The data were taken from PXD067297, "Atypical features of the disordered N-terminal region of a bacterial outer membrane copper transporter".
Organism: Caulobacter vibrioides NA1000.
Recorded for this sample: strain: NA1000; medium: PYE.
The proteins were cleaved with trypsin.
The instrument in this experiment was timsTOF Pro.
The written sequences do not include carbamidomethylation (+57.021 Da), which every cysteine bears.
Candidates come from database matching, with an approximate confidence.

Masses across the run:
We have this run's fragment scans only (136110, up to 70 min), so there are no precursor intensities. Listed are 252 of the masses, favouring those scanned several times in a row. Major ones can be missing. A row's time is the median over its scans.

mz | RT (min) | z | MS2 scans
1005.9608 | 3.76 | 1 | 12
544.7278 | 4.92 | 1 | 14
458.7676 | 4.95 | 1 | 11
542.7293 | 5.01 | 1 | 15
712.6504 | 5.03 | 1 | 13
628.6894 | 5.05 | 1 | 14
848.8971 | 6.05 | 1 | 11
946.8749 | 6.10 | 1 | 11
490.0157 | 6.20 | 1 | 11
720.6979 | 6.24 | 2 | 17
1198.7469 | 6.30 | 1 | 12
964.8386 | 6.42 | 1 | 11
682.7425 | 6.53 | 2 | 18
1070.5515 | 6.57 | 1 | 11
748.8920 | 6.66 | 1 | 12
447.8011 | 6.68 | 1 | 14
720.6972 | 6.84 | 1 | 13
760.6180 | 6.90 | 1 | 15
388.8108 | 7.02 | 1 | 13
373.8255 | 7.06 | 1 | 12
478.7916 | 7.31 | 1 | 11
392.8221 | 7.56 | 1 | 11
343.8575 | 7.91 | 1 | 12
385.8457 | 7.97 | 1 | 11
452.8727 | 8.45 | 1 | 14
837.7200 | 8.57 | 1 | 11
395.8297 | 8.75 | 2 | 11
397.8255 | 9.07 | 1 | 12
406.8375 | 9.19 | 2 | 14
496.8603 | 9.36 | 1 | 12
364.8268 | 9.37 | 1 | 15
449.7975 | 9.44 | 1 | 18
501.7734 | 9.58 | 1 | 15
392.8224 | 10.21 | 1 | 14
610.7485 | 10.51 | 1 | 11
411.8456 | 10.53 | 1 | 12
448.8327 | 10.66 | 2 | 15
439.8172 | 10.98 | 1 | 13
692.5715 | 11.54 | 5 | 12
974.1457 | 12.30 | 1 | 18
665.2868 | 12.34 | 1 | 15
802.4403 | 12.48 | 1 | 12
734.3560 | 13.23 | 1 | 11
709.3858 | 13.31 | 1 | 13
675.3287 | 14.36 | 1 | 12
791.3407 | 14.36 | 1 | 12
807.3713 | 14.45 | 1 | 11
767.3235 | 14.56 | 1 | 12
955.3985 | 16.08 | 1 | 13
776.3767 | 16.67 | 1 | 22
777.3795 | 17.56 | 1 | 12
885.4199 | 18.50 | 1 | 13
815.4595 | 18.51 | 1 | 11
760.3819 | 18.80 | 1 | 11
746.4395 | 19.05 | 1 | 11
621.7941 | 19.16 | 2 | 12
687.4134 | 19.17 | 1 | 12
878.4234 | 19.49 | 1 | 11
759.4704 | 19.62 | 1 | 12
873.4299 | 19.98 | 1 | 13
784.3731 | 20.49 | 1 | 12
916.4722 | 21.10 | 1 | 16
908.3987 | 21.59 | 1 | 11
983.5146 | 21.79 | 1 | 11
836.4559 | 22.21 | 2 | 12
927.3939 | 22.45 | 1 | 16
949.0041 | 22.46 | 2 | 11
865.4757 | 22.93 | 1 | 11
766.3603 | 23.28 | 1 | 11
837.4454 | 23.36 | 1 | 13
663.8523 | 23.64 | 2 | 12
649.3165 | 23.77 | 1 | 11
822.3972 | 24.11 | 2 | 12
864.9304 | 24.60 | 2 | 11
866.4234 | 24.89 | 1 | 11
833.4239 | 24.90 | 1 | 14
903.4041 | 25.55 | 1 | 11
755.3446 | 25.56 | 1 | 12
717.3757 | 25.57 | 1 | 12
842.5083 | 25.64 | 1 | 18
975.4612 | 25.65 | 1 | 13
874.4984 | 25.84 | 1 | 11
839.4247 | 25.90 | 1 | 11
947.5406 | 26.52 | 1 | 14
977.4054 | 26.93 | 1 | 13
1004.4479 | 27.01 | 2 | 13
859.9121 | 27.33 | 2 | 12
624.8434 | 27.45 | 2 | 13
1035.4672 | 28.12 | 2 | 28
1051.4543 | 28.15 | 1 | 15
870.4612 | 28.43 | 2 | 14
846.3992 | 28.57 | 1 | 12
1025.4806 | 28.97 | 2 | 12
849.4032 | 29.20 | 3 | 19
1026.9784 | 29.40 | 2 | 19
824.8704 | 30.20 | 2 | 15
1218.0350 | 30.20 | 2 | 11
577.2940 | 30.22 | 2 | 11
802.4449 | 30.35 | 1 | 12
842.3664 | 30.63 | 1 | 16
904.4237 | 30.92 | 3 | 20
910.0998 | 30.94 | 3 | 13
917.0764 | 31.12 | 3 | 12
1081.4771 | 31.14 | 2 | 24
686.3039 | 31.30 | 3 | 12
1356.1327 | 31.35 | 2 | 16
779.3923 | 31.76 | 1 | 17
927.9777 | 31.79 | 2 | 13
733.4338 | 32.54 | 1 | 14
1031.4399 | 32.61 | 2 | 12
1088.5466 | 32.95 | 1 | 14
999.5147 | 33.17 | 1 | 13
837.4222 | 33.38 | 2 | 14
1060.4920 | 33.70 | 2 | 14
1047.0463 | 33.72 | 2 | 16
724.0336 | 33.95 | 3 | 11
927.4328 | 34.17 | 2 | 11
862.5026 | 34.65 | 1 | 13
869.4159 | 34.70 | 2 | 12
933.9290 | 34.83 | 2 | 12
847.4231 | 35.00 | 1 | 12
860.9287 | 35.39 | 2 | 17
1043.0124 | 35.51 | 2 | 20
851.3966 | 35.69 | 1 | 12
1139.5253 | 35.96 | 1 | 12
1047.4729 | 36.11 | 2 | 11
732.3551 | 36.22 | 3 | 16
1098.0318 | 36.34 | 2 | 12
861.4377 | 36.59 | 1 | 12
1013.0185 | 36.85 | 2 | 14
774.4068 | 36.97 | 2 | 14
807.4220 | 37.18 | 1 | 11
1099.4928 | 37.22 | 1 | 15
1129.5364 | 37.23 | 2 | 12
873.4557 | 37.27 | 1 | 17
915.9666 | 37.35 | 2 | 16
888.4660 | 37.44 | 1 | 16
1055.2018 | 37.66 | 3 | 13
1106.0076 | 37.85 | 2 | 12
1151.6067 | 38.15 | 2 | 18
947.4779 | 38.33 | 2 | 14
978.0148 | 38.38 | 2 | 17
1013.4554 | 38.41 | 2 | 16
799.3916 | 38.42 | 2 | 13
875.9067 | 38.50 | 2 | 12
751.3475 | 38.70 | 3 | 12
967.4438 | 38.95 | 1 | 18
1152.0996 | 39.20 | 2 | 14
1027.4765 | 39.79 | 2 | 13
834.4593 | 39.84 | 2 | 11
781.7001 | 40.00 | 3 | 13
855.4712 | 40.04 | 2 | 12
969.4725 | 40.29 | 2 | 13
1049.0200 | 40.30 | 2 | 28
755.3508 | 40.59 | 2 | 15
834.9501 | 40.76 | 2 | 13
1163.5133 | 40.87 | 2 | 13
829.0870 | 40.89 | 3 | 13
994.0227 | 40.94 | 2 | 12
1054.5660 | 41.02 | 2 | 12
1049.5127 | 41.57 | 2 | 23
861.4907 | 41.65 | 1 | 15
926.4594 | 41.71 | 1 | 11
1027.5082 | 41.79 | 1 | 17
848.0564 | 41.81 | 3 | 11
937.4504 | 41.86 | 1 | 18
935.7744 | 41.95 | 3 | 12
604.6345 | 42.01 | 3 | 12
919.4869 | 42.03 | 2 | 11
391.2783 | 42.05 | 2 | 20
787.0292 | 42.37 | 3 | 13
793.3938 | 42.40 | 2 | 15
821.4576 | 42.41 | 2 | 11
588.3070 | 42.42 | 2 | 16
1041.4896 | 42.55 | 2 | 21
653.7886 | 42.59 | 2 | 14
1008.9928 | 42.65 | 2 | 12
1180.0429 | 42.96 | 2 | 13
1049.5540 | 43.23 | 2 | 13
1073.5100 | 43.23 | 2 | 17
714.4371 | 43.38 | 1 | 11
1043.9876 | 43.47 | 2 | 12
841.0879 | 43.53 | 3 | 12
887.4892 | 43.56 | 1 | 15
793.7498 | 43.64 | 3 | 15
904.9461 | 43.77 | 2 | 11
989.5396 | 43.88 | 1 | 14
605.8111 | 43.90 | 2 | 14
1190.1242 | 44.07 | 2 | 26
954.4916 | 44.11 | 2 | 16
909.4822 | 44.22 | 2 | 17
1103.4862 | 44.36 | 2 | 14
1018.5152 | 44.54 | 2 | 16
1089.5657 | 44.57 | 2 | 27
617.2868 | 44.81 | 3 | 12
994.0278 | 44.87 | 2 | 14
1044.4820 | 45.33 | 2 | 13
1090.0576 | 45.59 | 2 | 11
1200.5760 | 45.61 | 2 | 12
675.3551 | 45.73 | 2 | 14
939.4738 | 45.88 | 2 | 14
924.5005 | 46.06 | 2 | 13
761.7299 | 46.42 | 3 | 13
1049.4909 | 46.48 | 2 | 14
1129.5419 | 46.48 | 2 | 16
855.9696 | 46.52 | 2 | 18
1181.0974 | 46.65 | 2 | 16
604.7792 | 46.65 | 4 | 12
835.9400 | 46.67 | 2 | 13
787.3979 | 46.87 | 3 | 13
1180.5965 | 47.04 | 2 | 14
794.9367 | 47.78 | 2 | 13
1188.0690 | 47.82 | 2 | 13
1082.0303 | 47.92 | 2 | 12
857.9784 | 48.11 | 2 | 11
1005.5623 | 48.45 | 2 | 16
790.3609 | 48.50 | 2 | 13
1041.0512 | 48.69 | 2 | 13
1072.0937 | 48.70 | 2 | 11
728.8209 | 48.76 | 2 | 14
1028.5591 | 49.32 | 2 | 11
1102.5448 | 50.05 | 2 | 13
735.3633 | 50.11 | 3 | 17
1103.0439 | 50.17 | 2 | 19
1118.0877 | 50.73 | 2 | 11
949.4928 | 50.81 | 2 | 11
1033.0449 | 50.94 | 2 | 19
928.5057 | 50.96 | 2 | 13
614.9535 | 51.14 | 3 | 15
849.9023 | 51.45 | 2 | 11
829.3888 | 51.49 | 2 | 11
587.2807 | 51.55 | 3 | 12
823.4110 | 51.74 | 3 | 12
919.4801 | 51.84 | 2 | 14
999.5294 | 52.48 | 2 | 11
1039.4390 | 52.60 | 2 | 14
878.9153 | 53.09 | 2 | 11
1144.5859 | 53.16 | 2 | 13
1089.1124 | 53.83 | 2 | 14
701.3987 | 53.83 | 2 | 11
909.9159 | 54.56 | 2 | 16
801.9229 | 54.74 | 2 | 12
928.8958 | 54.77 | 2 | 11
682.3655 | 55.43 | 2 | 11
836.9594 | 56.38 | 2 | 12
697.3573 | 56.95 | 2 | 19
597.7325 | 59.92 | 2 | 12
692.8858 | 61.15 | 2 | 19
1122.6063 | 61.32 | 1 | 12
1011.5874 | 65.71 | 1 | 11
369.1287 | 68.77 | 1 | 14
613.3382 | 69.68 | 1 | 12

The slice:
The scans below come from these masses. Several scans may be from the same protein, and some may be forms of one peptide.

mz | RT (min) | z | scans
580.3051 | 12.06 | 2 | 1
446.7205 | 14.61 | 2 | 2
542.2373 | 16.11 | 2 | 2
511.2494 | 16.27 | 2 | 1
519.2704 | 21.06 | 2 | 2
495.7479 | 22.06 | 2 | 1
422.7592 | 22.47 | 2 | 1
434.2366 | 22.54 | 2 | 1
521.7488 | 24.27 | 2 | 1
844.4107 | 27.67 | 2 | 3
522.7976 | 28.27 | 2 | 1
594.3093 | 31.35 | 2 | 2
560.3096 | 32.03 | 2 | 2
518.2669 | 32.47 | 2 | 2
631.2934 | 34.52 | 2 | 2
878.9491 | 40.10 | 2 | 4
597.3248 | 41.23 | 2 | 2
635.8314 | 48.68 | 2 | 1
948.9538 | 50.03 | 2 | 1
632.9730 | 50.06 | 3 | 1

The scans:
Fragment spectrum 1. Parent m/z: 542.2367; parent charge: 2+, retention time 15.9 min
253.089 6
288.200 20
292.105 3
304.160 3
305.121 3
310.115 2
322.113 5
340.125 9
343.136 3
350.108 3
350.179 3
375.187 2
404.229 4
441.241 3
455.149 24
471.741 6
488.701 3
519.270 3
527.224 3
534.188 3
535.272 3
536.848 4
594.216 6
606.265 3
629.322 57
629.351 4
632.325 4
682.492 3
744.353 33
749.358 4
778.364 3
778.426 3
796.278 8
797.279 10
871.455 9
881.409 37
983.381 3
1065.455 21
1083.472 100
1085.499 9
Interpreted peaks: 288.200 -> y2 +LR, 629.322 -> y5 +PED, 744.353 -> y6 +D, 881.409 -> y7 +H, 340.125 -> b3 +DSH, 455.149 -> b4 +D, 796.278 -> b7 +PED, 322.113 -> b3-H2O, 534.188 -> b5-H2O, 1083.472 -> p
Proposed sequence: DSHDPEDLR
Confidence in the match: 0.99

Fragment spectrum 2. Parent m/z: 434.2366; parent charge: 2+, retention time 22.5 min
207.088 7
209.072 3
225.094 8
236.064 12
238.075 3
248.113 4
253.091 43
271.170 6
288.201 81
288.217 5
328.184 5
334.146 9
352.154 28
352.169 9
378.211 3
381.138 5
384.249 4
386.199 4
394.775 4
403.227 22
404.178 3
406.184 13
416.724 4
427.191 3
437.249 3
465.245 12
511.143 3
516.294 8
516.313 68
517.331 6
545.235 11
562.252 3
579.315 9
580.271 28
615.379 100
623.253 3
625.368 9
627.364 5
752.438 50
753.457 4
Interpreted peaks: 288.201 -> y2 +IR, 403.227 -> y3 +D, 516.313 -> y4 +L, 615.379 -> y5 +V, 752.438 -> y6 +H, 253.091 -> b2 +DH, 465.245 -> b4 +VL, 580.271 -> b5 +D, 386.199 -> y3-NH3, 334.146 -> b3-H2O, 562.252 -> b5-H2O, 225.094 -> a2, 437.249 -> a4, 328.184 -> internal VLD
Proposed sequence: DHVLDIR
Confidence in the match: 0.99

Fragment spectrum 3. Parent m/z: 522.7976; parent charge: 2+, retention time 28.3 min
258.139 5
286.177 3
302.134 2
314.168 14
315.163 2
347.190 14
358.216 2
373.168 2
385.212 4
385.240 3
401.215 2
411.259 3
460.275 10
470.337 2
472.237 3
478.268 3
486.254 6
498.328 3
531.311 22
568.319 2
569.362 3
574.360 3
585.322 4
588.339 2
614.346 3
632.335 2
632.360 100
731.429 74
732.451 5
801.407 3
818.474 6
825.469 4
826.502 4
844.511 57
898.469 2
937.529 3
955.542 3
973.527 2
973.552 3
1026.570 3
Interpreted peaks: 347.190 -> y3 +AEK, 460.275 -> y4 +I, 531.311 -> y5 +A, 632.360 -> y6 +T, 731.429 -> y7 +V, 844.511 -> y8 +L, 973.552 -> y9 +E, 314.168 -> b3 +AEL, 585.322 -> b6 +VTA, 614.346 -> y6-H2O, 826.502 -> y8-H2O, 955.542 -> y9-H2O, 478.268 -> y9-H2O(2+), 286.177 -> a3, 385.240 -> internal LVTA
Proposed sequence: AELVTAIAEK
Confidence in the match: 0.99

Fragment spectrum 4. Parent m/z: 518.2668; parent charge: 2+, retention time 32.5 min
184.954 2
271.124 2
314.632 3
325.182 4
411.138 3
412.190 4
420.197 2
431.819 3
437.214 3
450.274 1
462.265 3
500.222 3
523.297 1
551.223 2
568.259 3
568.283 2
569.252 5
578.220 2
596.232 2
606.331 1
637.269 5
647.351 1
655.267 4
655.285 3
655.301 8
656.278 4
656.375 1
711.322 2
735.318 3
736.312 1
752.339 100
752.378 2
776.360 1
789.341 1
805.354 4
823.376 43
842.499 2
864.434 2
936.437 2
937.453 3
Interpreted peaks: 437.214 -> y3 +FDR, 568.259 -> y4 +M, 655.285 -> y5 +S, 752.339 -> y6 +P, 823.376 -> y7 +A, 412.190 -> y7(2+), 551.223 -> y4-NH3, 637.269 -> y5-H2O, 735.318 -> y6-NH3, 450.274 -> b5-H2O
Proposed sequence: VIAPSMFDR
Confidence in the match: 0.50
Other contenders: VLAPSMFDR, probability 0.50
Leucine and isoleucine cannot be told apart here.

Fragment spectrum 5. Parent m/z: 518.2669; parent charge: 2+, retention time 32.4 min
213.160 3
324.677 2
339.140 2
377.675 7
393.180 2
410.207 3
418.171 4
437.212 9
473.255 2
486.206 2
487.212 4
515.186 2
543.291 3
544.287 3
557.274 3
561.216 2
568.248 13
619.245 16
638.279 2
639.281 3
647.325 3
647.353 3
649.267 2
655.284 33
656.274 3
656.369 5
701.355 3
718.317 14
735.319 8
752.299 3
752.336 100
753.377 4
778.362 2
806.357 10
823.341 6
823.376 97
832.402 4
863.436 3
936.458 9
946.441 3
Interpreted peaks: 437.212 -> y3 +FDR, 568.248 -> y4 +M, 655.284 -> y5 +S, 752.336 -> y6 +P, 823.376 -> y7 +A, 936.458 -> y8 +I, 213.160 -> b2 +VI
Proposed sequence: VIAPSMFDR
Confidence in the match: 0.50
Other contenders: VLAPSMFDR, probability 0.50
Leucine and isoleucine cannot be told apart here.

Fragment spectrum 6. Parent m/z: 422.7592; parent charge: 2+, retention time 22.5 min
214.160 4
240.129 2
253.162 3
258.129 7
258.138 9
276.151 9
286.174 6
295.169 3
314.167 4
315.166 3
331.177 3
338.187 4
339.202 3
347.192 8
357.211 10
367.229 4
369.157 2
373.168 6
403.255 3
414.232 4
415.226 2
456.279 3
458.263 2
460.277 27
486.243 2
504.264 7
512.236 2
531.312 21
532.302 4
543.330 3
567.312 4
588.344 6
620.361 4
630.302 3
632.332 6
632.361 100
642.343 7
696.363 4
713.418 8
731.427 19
Compared with scan 3, the neutral mass is about 200.08 Da lighter. The peaks in common include scan 3's y3, y4, y5, y6 and y7.
Interpreted peaks: 347.192 -> y3 +AEK, 460.277 -> y4 +I, 531.312 -> y5 +A, 632.361 -> y6 +T, 731.427 -> y7 +V, 713.418 -> y7-H2O, 357.211 -> y7-H2O(2+), 367.229 -> b4-H2O, 286.174 -> internal TAI
Proposed sequence: LVTAIAEK
Confidence in the match: 0.99

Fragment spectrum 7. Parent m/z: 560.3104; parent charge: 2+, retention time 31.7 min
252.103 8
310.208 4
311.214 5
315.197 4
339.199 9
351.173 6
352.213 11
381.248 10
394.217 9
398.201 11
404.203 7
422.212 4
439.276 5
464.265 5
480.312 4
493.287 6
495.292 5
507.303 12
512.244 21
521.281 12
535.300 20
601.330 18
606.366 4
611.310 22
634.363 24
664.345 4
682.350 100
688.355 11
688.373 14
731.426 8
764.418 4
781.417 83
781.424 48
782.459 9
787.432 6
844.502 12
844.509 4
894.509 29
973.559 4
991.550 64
Interpreted peaks: 398.201 -> y3 +HLE, 512.244 -> y4 +N, 611.310 -> y5 +V, 682.350 -> y6 +A, 781.417 -> y7 +V, 894.509 -> y8 +L, 991.550 -> y9 +P, 339.199 -> b4, 664.345 -> y6-H2O, 310.208 -> internal PLV, 351.173 -> internal VNH, 381.248 -> internal APLV, 422.212 -> internal AVNH, 480.312 -> internal PLVAV
Proposed sequence: GAPLVAVNHLE
Confidence in the match: 0.99

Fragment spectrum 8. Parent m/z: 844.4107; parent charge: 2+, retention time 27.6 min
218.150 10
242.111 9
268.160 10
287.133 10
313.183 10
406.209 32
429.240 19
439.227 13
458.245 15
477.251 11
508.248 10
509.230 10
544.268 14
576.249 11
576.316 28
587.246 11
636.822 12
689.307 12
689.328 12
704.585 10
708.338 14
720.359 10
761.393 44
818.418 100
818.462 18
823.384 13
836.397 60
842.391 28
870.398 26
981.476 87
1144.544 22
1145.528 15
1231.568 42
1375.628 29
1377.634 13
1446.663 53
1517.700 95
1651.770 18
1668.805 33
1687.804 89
Interpreted peaks: 218.150 -> y2 +AK, 406.209 -> y4 +GM, 477.251 -> y5 +A, 576.316 -> y6 +V, 761.393 -> y8 +GQ, 818.418 -> y9 +G, 981.476 -> y10 +Y, 1144.544 -> y11 +Y, 1231.568 -> y12 +S, 1375.628 -> y14 +GS, 1446.663 -> y15 +A, 1517.700 -> y16 +A, 313.183 -> b4, 544.268 -> b7 +GSS, 870.398 -> b9 +YY, 439.227 -> b6-H2O, 689.328 -> b8-H2O, 1687.804 -> p, 287.133 -> internal AAGS
Proposed sequence: GIAAGSSYYGGQVAGMAK
Confidence in the match: 0.99

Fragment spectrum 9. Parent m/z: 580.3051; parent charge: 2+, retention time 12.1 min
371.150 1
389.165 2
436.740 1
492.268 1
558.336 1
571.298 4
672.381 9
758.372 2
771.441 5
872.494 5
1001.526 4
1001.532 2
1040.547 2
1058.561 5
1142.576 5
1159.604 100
Interpreted peaks: 558.336 -> y5, 672.381 -> y6 +N, 771.441 -> y7 +V, 872.494 -> y8 +T, 1001.532 -> y9 +E, 1058.561 -> y10 +G, 389.165 -> b4, 758.372 -> b7 +VNR, 492.268 -> y9-H2O(2+), 1040.547 -> y10-H2O, 371.150 -> b4-H2O, 571.298 -> p-H2O(2+), 1159.604 -> p
Proposed sequence: TGETVNRPASK
Confidence in the match: 0.99

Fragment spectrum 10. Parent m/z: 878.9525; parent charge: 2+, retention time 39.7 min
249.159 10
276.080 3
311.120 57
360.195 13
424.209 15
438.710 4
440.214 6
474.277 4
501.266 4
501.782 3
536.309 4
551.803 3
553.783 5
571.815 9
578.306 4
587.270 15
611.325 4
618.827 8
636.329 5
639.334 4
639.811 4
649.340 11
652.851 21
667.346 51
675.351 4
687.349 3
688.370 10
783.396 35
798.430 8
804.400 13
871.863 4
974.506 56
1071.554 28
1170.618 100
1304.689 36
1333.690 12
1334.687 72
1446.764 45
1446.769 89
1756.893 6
Interpreted peaks: 311.120 -> y2 +YE, 424.209 -> y3 +I, 587.270 -> y4 +Y, 783.396 -> y6 +PV, 649.340 -> b7, 974.506 -> b10 +PEV, 1071.554 -> b11 +P, 1170.618 -> b12 +V, 1333.690 -> b13 +Y, 667.346 -> b13(2+), 1446.769 -> b14 +I, 1756.893 -> p, 440.214 -> internal YIY
Proposed sequence: AAVQAAHPEVPVYIYE
Confidence in the match: 0.85

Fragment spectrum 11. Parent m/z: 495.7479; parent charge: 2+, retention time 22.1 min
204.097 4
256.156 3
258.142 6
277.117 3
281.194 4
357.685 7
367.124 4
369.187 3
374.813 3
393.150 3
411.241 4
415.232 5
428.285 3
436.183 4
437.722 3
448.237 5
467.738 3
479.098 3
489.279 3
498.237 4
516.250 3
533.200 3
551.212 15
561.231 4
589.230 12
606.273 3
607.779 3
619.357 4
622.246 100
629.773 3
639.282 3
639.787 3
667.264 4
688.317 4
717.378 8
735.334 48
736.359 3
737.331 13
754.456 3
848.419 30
Interpreted peaks: 436.183 -> y3 +CEK, 551.212 -> y4 +D, 622.246 -> y5 +A, 735.334 -> y6 +L, 848.419 -> y7 +L, 258.142 -> y2-H2O, 533.200 -> y4-H2O
Proposed sequence: AALLADCEK
Confidence in the match: 0.99

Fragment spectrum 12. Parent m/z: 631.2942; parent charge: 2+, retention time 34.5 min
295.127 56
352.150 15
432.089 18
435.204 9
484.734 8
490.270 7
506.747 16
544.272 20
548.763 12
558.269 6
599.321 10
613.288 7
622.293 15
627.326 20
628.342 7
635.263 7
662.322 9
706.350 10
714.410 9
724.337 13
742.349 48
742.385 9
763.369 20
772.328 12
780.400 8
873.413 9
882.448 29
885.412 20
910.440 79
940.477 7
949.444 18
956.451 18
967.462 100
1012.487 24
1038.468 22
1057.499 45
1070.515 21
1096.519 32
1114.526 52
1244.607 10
Interpreted peaks: 295.127 -> y2 +FE, 352.150 -> y3 +G, 635.263 -> y6 +DPA, 772.328 -> y7 +H, 885.412 -> y8 +L, 956.451 -> y9 +A, 1057.499 -> y10 +T, 490.270 -> b5, 627.326 -> b6 +H, 742.349 -> b7 +D, 910.440 -> b9 +PA, 967.462 -> b10 +G, 1114.526 -> b11 +F, 724.337 -> b7-H2O, 949.444 -> b10-H2O, 1096.519 -> b11-H2O, 548.763 -> b11-H2O(2+), 882.448 -> a9, 622.293 -> p-H2O(2+)
Proposed sequence: GFTALHDPAGFE
Confidence in the match: 0.99

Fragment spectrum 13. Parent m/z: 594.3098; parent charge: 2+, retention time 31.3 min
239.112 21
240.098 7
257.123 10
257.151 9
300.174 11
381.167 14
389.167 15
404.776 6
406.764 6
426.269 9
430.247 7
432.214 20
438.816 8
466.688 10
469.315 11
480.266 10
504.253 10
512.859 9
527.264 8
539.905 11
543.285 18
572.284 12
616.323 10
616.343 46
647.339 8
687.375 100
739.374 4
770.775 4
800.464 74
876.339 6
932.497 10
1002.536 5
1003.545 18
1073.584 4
Interpreted peaks: 432.214 -> y4, 616.343 -> y6 +LA, 687.375 -> y7 +A, 800.464 -> y8 +I, 1002.536 -> y10 +AM, 1073.584 -> y11 +A, 257.123 -> b3 +NAA, 572.284 -> b6 +MIA, 239.112 -> b3-H2O, 240.098 -> b3-NH3, 739.374 -> b8-NH3
Proposed sequence: NAAMIALAGAER
Confidence in the match: 0.99

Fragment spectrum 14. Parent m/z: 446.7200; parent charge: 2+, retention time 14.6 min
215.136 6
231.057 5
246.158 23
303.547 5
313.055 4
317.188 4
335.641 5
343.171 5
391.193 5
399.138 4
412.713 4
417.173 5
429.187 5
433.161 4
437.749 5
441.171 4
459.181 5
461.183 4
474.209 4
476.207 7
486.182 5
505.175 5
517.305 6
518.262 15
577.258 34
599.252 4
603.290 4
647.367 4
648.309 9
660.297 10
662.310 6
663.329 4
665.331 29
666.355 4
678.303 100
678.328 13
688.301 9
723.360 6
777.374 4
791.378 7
Interpreted peaks: 246.158 -> y2 +AR, 476.207 -> y4 +DD, 577.258 -> y5 +T, 678.303 -> y6 +T, 791.378 -> y7 +L, 215.136 -> b2 +TL, 343.171 -> y3-H2O, 459.181 -> y4-NH3, 660.297 -> y6-H2O
Proposed sequence: TLTTDDAR
Confidence in the match: 0.99

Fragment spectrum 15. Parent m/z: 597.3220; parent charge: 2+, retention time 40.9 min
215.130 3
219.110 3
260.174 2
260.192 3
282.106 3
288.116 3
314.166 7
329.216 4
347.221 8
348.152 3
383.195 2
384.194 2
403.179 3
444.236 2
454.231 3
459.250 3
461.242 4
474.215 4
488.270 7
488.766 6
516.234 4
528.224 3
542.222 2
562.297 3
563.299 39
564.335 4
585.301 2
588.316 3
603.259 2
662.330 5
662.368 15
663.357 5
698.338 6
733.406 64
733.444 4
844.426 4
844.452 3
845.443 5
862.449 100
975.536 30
Interpreted peaks: 260.192 -> y2 +LK, 563.299 -> y5 +TDS, 662.368 -> y6 +V, 733.406 -> y7 +A, 862.449 -> y8 +E, 975.536 -> y9 +I, 488.270 -> y9(2+), 219.110 -> b2 +AF, 461.242 -> b4 +IE, 329.216 -> y3-H2O, 844.452 -> y8-H2O, 588.316 -> p-H2O(2+), 403.179 -> internal VTDS
Proposed sequence: AFIEAVTDSLK
Confidence in the match: 0.99

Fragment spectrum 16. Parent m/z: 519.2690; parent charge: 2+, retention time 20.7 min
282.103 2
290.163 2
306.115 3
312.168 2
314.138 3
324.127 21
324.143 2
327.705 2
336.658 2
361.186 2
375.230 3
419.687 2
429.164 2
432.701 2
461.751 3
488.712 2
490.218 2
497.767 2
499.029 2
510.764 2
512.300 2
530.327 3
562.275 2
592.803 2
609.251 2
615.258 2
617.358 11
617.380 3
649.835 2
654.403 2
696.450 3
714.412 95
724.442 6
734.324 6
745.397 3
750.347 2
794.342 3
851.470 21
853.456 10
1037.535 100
Interpreted peaks: 530.327 -> y4, 617.358 -> y5 +S, 714.412 -> y6 +P, 851.470 -> y7 +H, 461.751 -> y8(2+) +A, 324.127 -> b3 +DAH, 750.347 -> b7, 306.115 -> b3-H2O, 510.764 -> p-NH3(2+), 1037.535 -> p
Proposed sequence: DAHPSEILR
Confidence in the match: 0.99

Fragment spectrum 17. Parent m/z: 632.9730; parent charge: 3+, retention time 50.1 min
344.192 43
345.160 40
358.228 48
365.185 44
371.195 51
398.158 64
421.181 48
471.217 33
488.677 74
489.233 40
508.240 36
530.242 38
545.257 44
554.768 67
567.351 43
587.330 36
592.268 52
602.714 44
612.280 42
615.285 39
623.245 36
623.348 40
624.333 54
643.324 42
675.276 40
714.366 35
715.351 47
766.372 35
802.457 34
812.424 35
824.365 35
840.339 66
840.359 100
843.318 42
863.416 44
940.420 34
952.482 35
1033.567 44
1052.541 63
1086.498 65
Interpreted peaks: 398.158 -> y3 +SYE, 840.359 -> y7, 1086.498 -> y9 +FV, 530.242 -> b5, 643.324 -> b6 +L, 714.366 -> b7 +A, 675.276 -> y6-H2O, 345.160 -> internal ACL
Proposed sequence: VAQACLAPFVFASHSYE
Confidence in the match: 0.85

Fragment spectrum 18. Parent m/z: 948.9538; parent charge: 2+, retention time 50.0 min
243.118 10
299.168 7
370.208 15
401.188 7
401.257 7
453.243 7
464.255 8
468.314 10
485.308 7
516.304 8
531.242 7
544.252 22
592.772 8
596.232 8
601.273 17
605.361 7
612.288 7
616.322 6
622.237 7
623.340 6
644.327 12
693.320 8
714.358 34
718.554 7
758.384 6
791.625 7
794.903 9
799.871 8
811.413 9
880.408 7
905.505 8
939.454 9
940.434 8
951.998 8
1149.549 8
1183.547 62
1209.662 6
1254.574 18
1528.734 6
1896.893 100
Interpreted peaks: 622.237 -> y5, 1183.547 -> y10, 1254.574 -> y11 +A, 799.871 -> y14(2+) +ACL, 299.168 -> b3 +VAQ, 370.208 -> b4 +A, 714.358 -> b7 +CLA, 811.413 -> b8 +P, 940.434 -> p-NH3(2+), 1896.893 -> p
Proposed sequence: VAQACLAPFVFASHSYE
Confidence in the match: 0.85

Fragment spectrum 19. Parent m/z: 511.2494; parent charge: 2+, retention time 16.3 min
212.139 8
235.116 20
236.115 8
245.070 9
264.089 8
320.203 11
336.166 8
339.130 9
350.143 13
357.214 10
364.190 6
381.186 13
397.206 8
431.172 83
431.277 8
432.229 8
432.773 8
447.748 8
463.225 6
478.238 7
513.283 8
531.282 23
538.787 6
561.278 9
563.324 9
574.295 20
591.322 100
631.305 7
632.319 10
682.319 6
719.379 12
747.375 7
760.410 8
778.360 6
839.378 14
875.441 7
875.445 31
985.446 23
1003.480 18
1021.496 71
Interpreted peaks: nothing assigned
Proposed sequence: not identified

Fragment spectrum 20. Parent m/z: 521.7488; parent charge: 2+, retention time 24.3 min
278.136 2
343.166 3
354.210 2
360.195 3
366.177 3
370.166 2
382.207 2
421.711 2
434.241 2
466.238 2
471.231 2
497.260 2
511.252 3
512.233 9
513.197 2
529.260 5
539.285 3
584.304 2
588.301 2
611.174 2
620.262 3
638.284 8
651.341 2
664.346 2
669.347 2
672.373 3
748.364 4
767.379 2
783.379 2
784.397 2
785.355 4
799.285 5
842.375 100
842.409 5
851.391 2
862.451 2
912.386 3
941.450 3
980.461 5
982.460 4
Interpreted peaks: 360.195 -> y3 +GQR, 638.284 -> y5 +DY, 785.355 -> y6 +F, 842.375 -> y7 +G, 941.450 -> y8 +V, 471.231 -> y8(2+), 343.166 -> y3-NH3
Proposed sequence: TVGFDYGQR
Confidence in the match: 0.99

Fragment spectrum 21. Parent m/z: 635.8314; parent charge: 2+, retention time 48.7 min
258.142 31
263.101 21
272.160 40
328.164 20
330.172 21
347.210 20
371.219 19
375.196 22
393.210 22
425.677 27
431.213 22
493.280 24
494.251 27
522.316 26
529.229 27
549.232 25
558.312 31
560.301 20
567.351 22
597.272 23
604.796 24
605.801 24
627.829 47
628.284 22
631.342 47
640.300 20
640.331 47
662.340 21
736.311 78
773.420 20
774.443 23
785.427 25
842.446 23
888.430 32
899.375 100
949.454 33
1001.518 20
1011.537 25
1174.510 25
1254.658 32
Interpreted peaks: 640.331 -> y7, 258.142 -> b3 +SLG, 631.342 -> b6 +LPY, 785.427 -> b8 +PG, 842.446 -> b9 +G
Proposed sequence: SLGLPYPGGPALE
Confidence in the match: 0.60

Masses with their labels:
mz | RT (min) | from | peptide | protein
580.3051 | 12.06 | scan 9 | TGETVNRPASK | hup
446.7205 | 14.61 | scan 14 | TLTTDDAR | tsaD
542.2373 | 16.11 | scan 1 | DSHDPEDLR | tsaD
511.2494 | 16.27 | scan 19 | unassigned | -
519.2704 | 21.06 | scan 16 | DAHPSEILR | cysH
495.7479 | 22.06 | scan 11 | AALLADCEK | tsaD
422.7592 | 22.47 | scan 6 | LVTAIAEK | hup
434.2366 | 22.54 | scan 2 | DHVLDIR | queC
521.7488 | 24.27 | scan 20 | TVGFDYGQR | queC
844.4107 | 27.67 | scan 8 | GIAAGSSYYGGQVAGMAK | Carboxymethylenebutenolidase (A0A0H3C611)
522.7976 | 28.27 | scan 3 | AELVTAIAEK | hup
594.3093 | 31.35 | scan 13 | NAAMIALAGAER | tsaD
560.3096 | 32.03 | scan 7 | GAPLVAVNHLE | tsaD
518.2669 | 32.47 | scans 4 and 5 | VIAPSMFDR (I or L uncertain) | Carboxymethylenebutenolidase (A0A0H3C611)
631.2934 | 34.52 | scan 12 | GFTALHDPAGFE | Carboxymethylenebutenolidase (A0A0H3C611)
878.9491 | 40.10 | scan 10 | AAVQAAHPEVPVYIYE | Carboxymethylenebutenolidase (A0A0H3C611)
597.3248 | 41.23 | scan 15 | AFIEAVTDSLK | hup
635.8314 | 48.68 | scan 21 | SLGLPYPGGPALE (uncertain) | tsaD, if the peptide is right
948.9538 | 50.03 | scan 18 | VAQACLAPFVFASHSYE | 8-oxo-dGTP diphosphatase (A0A0H3C810)
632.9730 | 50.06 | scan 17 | VAQACLAPFVFASHSYE | 8-oxo-dGTP diphosphatase (A0A0H3C810)

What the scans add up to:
- Scans 1, 7, 11, 13 and 14: 5 peptides of tRNA N6-adenosine threonylcarbamoyltransferase (tsaD, Q9ABZ9). These scans cover residues 115-125, 235-242, 270-278, 293-301 and 317-328 of its 367 residues. Scan 21 may belong here too.
- Scans 2 and 20: 2 peptides of 7-cyano-7-deazaguanine synthase (queC, B8H3X3). These scans cover residues 35-43 and 72-78 of its 242 residues.
- Scans 3, 6, 9 and 15: 4 peptides of DNA-binding protein HU (hup, B8GX11). These scans cover residues 5-14, 28-38 and 66-76 of its 92 residues.
- Scans 4, 5, 8, 10 and 12: 4 peptides of Carboxymethylenebutenolidase (CCNA_00511, A0A0H3C611). These scans cover residues 58-66, 70-81, 133-150 and 175-190 of its 226 residues.